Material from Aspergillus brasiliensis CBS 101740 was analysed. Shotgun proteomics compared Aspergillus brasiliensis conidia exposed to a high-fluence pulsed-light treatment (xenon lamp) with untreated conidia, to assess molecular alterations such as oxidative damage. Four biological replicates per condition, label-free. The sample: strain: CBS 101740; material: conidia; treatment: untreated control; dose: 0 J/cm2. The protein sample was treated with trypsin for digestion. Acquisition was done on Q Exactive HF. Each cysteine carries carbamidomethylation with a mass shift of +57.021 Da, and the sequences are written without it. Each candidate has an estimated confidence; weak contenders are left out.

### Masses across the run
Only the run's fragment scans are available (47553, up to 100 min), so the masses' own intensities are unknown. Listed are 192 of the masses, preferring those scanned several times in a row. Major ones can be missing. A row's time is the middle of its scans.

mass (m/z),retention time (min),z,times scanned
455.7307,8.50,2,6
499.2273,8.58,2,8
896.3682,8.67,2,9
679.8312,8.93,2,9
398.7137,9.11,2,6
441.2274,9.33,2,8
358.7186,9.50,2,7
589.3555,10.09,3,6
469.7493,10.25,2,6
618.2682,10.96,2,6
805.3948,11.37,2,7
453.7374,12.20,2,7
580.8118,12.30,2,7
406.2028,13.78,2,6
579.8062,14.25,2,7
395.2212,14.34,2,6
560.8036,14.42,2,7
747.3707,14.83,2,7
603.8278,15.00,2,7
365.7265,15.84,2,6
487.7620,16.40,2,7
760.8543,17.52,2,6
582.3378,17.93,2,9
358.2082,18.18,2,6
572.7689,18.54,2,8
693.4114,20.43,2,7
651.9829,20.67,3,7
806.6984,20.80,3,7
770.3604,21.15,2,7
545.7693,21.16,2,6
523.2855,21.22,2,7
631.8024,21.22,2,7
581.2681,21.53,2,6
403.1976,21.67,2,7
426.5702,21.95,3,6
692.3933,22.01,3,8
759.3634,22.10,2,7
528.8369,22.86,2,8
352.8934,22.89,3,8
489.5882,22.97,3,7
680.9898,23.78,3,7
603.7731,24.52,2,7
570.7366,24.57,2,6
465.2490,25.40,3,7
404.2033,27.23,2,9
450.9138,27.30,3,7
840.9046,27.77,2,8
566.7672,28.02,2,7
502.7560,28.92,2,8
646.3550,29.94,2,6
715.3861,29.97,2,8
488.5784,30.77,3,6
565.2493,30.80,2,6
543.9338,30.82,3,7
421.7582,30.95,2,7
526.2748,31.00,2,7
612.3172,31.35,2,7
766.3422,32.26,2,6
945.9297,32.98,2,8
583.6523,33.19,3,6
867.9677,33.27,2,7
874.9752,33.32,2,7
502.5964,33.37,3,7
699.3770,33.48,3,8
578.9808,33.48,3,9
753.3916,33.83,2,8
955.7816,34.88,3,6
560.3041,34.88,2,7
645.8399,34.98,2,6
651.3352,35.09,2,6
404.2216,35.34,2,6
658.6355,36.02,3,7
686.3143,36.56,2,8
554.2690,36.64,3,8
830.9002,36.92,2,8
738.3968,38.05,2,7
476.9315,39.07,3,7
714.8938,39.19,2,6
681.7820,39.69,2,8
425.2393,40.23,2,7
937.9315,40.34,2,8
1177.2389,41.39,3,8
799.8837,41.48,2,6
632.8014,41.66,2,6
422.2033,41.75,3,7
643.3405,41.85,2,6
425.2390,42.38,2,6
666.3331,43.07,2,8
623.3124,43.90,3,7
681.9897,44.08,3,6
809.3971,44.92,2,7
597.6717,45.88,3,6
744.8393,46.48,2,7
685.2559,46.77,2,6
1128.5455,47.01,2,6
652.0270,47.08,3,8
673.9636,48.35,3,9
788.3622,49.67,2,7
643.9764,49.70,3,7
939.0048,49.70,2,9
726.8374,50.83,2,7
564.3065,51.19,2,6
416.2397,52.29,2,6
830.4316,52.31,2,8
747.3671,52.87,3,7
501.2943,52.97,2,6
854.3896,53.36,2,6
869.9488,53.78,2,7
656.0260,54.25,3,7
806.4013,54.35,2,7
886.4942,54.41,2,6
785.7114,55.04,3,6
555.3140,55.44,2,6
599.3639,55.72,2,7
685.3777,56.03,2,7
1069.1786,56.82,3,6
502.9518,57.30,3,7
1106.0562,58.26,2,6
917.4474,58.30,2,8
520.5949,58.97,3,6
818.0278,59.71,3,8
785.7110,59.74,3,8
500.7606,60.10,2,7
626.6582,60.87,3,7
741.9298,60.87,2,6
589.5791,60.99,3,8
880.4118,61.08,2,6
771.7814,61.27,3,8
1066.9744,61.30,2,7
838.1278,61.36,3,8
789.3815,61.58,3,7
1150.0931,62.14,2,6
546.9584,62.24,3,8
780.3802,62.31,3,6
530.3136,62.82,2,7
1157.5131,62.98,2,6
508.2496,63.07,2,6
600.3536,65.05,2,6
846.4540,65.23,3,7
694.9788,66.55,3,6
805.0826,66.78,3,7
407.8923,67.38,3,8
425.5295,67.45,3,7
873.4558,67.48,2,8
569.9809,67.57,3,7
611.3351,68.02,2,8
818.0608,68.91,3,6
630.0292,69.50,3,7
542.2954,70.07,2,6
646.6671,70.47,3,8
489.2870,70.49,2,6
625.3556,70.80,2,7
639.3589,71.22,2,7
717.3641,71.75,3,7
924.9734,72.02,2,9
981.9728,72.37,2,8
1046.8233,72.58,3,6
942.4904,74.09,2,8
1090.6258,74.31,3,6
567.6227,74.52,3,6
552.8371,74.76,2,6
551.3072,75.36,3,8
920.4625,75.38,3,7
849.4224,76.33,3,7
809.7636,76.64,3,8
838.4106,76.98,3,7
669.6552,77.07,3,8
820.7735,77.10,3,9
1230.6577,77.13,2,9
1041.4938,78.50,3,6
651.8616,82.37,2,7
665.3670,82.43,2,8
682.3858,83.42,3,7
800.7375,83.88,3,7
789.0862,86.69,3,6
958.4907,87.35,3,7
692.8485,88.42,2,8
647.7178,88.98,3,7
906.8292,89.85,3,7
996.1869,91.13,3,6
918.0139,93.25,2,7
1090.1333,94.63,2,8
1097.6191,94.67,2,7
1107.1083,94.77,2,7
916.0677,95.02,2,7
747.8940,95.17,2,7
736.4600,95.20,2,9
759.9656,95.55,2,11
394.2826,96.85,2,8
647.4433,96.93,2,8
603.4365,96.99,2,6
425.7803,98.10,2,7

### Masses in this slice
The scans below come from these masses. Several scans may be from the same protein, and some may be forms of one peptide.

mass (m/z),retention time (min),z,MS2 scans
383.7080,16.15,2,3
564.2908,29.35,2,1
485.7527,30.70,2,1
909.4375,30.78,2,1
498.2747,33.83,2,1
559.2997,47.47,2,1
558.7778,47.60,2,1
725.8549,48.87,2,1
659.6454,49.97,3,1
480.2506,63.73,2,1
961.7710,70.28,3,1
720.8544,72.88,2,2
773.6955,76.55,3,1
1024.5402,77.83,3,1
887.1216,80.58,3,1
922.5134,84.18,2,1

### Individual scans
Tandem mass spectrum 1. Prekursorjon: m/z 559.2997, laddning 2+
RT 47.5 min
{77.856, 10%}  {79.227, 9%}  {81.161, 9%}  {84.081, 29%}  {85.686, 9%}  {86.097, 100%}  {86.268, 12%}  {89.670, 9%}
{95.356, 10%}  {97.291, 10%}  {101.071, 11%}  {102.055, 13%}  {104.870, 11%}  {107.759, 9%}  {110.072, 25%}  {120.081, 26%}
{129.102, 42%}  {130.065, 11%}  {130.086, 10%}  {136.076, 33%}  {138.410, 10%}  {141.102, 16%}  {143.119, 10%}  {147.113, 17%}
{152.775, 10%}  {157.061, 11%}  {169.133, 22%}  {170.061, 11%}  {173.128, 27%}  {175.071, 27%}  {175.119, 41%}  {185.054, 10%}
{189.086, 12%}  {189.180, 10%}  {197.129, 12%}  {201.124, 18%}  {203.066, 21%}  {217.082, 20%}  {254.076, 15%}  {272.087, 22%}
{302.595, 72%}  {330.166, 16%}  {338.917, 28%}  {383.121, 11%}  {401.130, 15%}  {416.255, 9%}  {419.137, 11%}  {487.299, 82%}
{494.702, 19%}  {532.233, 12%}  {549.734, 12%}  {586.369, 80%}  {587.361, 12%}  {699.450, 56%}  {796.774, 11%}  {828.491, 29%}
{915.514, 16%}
Possible identities:
1. DSSELVAQLR (90%)
From: T-complex protein 1 subunit alpha (ASPBRDRAFT_200508, A0A1L9U5E9)
Peak assignments: {"y1": 175.12, "y3": 416.26, "y4": 487.30, "y5": 586.37, "y6": 699.45, "y7": 828.49, "y8": 915.51, "b2": 203.07, "b4": 419.14, "b5": 532.23, "b2-H2O": 185.05, "b3-H2O": 272.09, "b4-H2O": 401.13, "a2": 175.07, "SE-CO internal": 189.09, "SE internal": 217.08, "SEL internal": 330.17, "imm(L/I)": 86.10, "imm(Q)": 101.07, "imm(E)": 102.06}

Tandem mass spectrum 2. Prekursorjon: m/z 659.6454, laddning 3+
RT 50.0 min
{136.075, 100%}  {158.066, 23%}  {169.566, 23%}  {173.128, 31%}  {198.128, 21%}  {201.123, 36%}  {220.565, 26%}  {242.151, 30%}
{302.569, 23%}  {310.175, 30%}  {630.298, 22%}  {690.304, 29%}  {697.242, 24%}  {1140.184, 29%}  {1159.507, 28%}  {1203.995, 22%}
Possible identities:
1. GAIQDIGYDASEKGFDYK (60%)
From: S-adenosylmethionine synthase (ASPBRDRAFT_41640, A0A1L9UQK8), if the peptide is right
Peak assignments: {"y2": 310.18, "y10": 1159.51, "y12 2+": 690.30, "b3": 242.15, "imm(Y)": 136.08}

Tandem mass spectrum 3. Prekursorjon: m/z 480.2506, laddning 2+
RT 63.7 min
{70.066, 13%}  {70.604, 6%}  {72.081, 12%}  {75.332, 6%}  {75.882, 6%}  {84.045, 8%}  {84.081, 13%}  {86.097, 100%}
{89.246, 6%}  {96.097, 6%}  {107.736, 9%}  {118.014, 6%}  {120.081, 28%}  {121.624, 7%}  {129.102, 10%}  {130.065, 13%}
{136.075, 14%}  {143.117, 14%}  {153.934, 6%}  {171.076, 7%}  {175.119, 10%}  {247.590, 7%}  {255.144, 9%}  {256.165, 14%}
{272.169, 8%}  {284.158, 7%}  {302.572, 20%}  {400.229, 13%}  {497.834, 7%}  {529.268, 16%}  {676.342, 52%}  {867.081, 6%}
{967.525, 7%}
Possible identities:
1. (+42.01)-AGIFEQPR (99%)
From: T-complex protein 1 subunit alpha (ASPBRDRAFT_200508, A0A1L9U5E9)
Peak assignments: {"y1": 175.12, "y2": 272.17, "y3": 400.23, "y4": 529.27, "y5": 676.34, "b2": 171.08, "b3": 284.16, "y2-NH3": 255.14, "a3": 256.17, "imm(P)": 70.07, "imm(E-H2O)": 84.05, "imm(L/I)": 86.10, "imm(F)": 120.08}

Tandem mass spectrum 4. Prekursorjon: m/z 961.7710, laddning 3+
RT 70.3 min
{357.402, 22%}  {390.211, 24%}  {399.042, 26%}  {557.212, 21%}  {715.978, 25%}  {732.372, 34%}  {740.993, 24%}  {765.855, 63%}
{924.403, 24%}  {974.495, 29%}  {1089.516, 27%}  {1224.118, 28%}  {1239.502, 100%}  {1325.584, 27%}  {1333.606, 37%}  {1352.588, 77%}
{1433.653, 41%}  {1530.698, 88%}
Possible identities:
1. TAVEEGHAEEEGIPTNEDELEEWIR isolated at M+1 (90%)
From: Malic enzyme (ASPBRDRAFT_137776, A0A1L9U4N2)
Peak assignments: {"y5": 732.37, "y7": 974.50, "y8": 1089.52, "y11": 1433.65, "y12": 1530.70, "y12 2+": 765.86, "b9": 924.40, "b12": 1239.50, "b13": 1352.59}

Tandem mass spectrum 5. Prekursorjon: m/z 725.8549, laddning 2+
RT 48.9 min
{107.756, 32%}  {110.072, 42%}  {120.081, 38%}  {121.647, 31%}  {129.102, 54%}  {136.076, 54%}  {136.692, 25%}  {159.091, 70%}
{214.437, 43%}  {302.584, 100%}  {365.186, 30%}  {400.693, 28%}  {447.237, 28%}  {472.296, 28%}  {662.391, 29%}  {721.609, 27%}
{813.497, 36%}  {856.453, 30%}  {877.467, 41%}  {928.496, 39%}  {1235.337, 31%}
Possible identities:
1. AGGSWDSQLALAM(+15.99)K (60%)
From: DUF7029 domain-containing protein (ASPBRDRAFT_211903, A0A1L9U2F7), if the peptide is right
Peak assignments: {"y3": 365.19, "y6": 662.39, "y8": 877.47, "y1-H2O": 129.10, "imm(W)": 159.09}

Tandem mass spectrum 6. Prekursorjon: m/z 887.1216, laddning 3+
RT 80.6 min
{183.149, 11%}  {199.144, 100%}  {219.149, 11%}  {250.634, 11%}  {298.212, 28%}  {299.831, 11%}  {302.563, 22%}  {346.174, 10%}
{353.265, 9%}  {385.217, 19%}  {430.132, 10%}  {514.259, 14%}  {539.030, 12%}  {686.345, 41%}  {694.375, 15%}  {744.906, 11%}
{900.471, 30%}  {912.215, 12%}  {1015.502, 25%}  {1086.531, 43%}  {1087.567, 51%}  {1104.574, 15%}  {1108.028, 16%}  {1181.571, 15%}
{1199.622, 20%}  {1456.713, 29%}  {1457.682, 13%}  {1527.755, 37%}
Possible identities:
1. VVVFGSGSAGTGIAEQLADTIATETHK (90%)
From: Malic enzyme (ASPBRDRAFT_137776, A0A1L9U4N2)
Peak assignments: {"y3": 385.22, "y4": 514.26, "y6": 686.35, "y8": 900.47, "y9": 1015.50, "y10": 1086.53, "y11": 1199.62, "y13": 1456.71, "y14": 1527.76, "y23 2+": 1108.03, "y24 2+": 1181.57, "b2": 199.14, "b3": 298.21}

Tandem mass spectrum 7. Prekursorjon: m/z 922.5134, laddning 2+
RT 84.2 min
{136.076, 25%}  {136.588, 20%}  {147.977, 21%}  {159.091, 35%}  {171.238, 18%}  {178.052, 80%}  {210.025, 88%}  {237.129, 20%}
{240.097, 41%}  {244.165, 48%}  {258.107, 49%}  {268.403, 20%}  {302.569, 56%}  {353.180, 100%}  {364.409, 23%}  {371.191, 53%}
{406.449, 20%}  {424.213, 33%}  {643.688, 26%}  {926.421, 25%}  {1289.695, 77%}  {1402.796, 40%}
Possible identities:
1. EQLAIGEFAQSLLTVPK (90%)
From: T-complex protein 1 subunit alpha (ASPBRDRAFT_200508, A0A1L9U5E9)
Peak assignments: {"y2": 244.17, "y12": 1289.70, "y13": 1402.80, "b2": 258.11, "b3": 371.19, "b2-H2O": 240.10, "b3-H2O": 353.18, "b4-H2O": 424.21}

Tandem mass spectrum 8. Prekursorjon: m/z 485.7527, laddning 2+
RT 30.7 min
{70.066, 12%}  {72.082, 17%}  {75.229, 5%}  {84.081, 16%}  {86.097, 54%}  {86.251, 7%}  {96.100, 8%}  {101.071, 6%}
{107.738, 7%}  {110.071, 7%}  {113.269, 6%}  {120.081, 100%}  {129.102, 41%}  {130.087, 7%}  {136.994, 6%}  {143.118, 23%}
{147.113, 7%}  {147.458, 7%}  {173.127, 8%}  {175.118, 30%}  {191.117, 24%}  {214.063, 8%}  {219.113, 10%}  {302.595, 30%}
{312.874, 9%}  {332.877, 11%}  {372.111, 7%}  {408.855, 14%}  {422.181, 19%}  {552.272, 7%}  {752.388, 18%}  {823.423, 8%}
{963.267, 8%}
Possible identities:
1. FASLNYGAK (75%)
From: sphingolipid C(9)-methyltransferase (ASPBRDRAFT_170153, A0A1L9UXI3), if the peptide is right
Peak assignments: {"y1": 147.11, "y5": 552.27, "y7": 752.39, "y8": 823.42, "b2": 219.11, "y1-H2O": 129.10, "y1-NH3": 130.09, "a2": 191.12, "imm(K-NH3)": 84.08, "imm(L/I)": 86.10, "imm(F)": 120.08}

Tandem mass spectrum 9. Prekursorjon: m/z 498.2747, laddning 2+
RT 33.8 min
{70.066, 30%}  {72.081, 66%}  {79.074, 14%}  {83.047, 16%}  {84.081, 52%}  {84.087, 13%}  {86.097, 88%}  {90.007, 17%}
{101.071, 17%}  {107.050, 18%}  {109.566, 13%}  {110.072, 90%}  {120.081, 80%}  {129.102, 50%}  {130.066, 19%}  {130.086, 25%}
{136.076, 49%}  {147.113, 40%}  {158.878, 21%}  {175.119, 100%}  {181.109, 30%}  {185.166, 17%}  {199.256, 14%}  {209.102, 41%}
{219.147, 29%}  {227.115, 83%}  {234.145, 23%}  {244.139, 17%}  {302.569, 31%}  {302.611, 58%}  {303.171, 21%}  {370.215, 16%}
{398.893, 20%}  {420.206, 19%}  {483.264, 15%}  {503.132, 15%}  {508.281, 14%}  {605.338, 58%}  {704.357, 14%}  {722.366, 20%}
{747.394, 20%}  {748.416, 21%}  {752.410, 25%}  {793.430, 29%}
Possible identities:
1. SRFPFSVR (98%)
From: Dienelactone hydrolase (ASPBRDRAFT_70467, A0A1L9UYX7)
Peak assignments: {"y1": 175.12, "y4": 508.28, "y5": 605.34, "y5 2+": 303.17, "y6": 752.41, "b2": 244.14, "b6": 722.37, "b2-NH3": 227.12, "b6-H2O": 704.36, "imm(P)": 70.07, "imm(V)": 72.08, "imm(F)": 120.08}

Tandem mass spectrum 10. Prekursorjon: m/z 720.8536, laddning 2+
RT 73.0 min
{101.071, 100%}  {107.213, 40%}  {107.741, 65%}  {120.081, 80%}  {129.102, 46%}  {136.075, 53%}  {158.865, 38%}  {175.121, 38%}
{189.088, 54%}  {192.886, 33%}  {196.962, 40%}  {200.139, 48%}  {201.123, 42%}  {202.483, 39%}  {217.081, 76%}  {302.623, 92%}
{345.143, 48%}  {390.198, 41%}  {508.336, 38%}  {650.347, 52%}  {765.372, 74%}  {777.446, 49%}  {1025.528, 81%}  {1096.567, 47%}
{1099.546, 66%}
Possible identities:
1. SEQAFIDFLNEK (99%)
From: protein disulfide-isomerase (ASPBRDRAFT_58245, A0A1L9U943)
Peak assignments: {"y3": 390.20, "y5": 650.35, "y6": 765.37, "y8": 1025.53, "y9": 1096.57, "b2": 217.08, "b3": 345.14, "y1-H2O": 129.10, "a2": 189.09, "imm(Q)": 101.07, "imm(F)": 120.08}

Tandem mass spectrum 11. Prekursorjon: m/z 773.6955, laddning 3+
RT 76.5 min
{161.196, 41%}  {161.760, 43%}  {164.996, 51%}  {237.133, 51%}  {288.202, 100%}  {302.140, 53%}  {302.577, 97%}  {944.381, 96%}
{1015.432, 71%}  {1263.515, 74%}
Possible identities:
1. GAIGGDSDVLVAFTAPWCGHCK isolated at M+1 (60%)
From: protein disulfide-isomerase (ASPBRDRAFT_58245, A0A1L9U943), if the peptide is right
Peak assignments: {"y7": 944.38, "y8": 1015.43, "y10": 1263.52}

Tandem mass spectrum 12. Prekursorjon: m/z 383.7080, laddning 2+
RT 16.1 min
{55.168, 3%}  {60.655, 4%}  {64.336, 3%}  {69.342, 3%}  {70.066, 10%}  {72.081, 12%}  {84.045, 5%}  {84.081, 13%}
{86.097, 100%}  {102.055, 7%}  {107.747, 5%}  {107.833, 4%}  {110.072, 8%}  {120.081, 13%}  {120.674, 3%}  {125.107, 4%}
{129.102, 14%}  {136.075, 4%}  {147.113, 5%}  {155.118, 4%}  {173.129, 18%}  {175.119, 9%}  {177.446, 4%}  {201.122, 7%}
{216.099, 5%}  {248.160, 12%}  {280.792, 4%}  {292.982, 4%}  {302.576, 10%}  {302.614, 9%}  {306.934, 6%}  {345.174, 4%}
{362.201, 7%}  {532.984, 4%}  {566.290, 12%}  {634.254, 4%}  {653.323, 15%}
Possible identities:
1. LSGFNTK (98%)
From: DUF7029 domain-containing protein (ASPBRDRAFT_211903, A0A1L9U2F7)
Peak assignments: {"y1": 147.11, "y2": 248.16, "y3": 362.20, "y5": 566.29, "y6": 653.32, "b2": 201.12, "y1-H2O": 129.10, "y3-NH3": 345.17, "a2": 173.13, "NT internal": 216.10, "imm(K-NH3)": 84.08, "imm(L/I)": 86.10, "imm(F)": 120.08}

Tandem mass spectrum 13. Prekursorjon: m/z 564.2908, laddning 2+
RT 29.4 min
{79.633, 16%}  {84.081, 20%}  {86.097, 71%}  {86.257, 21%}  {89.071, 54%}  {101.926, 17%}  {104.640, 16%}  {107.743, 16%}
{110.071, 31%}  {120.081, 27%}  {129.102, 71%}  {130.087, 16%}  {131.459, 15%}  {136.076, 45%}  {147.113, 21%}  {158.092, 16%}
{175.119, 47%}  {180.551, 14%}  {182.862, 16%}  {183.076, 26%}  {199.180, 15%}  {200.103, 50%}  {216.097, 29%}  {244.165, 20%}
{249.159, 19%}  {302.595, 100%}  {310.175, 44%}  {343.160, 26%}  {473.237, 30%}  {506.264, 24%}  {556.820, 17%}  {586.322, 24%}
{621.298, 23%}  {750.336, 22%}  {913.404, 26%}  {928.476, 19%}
Possible identities:
1. AQNEVLYYK (99%)
From: Malic enzyme (ASPBRDRAFT_137776, A0A1L9U4N2)
Peak assignments: {"y1": 147.11, "y2": 310.18, "y3": 473.24, "y4": 586.32, "y7": 928.48, "b2": 200.10, "y1-H2O": 129.10, "y1-NH3": 130.09, "b2-NH3": 183.08, "NEV internal": 343.16, "imm(K-NH3)": 84.08, "imm(L/I)": 86.10, "imm(Y)": 136.08}

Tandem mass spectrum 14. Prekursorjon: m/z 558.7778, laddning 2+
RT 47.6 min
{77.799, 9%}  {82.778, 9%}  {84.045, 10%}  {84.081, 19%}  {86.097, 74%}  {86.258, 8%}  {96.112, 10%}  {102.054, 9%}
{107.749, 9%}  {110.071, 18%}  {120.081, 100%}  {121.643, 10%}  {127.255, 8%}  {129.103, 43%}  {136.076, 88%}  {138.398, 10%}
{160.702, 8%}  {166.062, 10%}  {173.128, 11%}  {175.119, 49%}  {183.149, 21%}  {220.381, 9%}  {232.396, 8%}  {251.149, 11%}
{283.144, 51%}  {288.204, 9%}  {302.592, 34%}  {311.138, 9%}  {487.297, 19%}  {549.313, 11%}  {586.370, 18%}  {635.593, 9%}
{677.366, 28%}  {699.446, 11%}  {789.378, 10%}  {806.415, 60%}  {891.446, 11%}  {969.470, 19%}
Possible identities:
1. FYEQNFLR (99%)
From: Dienelactone hydrolase (ASPBRDRAFT_70467, A0A1L9UYX7)
Peak assignments: {"y1": 175.12, "y2": 288.20, "y4": 549.31, "y5": 677.37, "y6": 806.42, "y7": 969.47, "b2": 311.14, "y6-NH3": 789.38, "a2": 283.14, "imm(E-H2O)": 84.05, "imm(L/I)": 86.10, "imm(E)": 102.05, "imm(F)": 120.08, "imm(Y)": 136.08}

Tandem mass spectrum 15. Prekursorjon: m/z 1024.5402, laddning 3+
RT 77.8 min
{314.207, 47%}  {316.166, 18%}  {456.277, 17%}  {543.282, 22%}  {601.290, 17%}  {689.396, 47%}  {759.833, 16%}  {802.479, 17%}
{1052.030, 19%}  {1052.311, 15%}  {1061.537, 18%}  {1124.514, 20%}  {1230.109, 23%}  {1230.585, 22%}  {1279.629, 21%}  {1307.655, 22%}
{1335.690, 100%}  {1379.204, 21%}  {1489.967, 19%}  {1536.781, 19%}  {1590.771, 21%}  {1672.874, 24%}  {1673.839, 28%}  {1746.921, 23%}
Possible identities:
1. SLLAAGVNEDNITVHTVPGSYELPFAVQK isolated at M+2 (50%)
2. SLLAAGVN(+0.98)EDNITVHTVPGSYELPFAVQK isolated at M+1 (5%)
3. SLLAAGVNEDN(+0.98)ITVHTVPGSYELPFAVQK isolated at M+1 (5%)
The extra dalton could be deamidation or an isotope peak.
From: 6,7-dimethyl-8-ribityllumazine synthase (ASPBRDRAFT_197475, A0A1L9UGJ8), if the peptide is right
Peak assignments (top candidate): {"y6": 689.40, "y7": 802.48, "y12": 1335.69, "y15": 1672.87, "y24 2+": 1307.66, "b3": 314.21, "b5": 456.28, "PFA internal": 316.17}

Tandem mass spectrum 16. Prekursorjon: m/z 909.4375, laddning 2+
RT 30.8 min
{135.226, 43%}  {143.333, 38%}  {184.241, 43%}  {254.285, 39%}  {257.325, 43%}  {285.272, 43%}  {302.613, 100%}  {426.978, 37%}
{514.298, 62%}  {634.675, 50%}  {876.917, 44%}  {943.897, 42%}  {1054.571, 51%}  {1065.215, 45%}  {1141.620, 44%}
Possible identities:
1. VTGM(+15.99)TEEAQAGVNPELR (60%)
From: INO80 complex subunit F domain-containing protein (ASPBRDRAFT_145133, A0A1L9UXL5), if the peptide is right
Peak assignments: {"y4": 514.30, "y10": 1054.57}

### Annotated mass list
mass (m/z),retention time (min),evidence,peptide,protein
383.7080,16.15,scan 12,LSGFNTK,DUF7029 domain-containing protein (A0A1L9U2F7)
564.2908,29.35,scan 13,AQNEVLYYK,Malic enzyme (A0A1L9U4N2)
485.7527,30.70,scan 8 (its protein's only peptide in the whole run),FASLNYGAK (uncertain),"sphingolipid C(9)-methyltransferase (A0A1L9UXI3), if the peptide is right (rests on one peptide)"
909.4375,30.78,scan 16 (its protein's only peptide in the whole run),VTGM(+15.99)TEEAQAGVNPELR (uncertain),"INO80 complex subunit F domain-containing protein (A0A1L9UXL5), if the peptide is right (rests on one peptide)"
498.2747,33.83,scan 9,SRFPFSVR,Dienelactone hydrolase (A0A1L9UYX7)
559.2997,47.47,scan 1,DSSELVAQLR,T-complex protein 1 subunit alpha (A0A1L9U5E9)
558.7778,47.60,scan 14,FYEQNFLR,Dienelactone hydrolase (A0A1L9UYX7)
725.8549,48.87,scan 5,AGGSWDSQLALAM(+15.99)K (uncertain),"DUF7029 domain-containing protein (A0A1L9U2F7), if the peptide is right"
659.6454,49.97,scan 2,GAIQDIGYDASEKGFDYK (uncertain),"S-adenosylmethionine synthase (A0A1L9UQK8), if the peptide is right"
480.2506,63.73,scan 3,(+42.01)-AGIFEQPR,T-complex protein 1 subunit alpha (A0A1L9U5E9)
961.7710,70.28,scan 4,TAVEEGHAEEEGIPTNEDELEEWIR isolated at M+1,Malic enzyme (A0A1L9U4N2)
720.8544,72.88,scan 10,SEQAFIDFLNEK,protein disulfide-isomerase (A0A1L9U943)
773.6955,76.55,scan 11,GAIGGDSDVLVAFTAPWCGHCK isolated at M+1 (uncertain),"protein disulfide-isomerase (A0A1L9U943), if the peptide is right"
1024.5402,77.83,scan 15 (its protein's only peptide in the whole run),SLLAAGVNEDNITVHTVPGSYELPFAVQK isolated at M+2 (only a guess),"6,7-dimethyl-8-ribityllumazine synthase (A0A1L9UGJ8), if the peptide is right (rests on one peptide)"
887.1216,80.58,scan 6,VVVFGSGSAGTGIAEQLADTIATETHK,Malic enzyme (A0A1L9U4N2)
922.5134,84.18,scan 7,EQLAIGEFAQSLLTVPK,T-complex protein 1 subunit alpha (A0A1L9U5E9)

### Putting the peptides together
- Scans 1, 3 and 7: 3 peptides of T-complex protein 1 subunit alpha (ASPBRDRAFT_200508, A0A1L9U5E9). These scans cover residues 2-9, 443-459 and 468-477 of its 566 residues.
- Scans 4, 6 and 13: 3 peptides of Malic enzyme (ASPBRDRAFT_137776, A0A1L9U4N2). These scans cover residues 92-100, 309-335 and 545-569 of its 585 residues.
- Scans 9 and 14: 2 peptides of Dienelactone hydrolase (ASPBRDRAFT_70467, A0A1L9UYX7). These scans cover residues 120-127 and 269-276 of its 503 residues.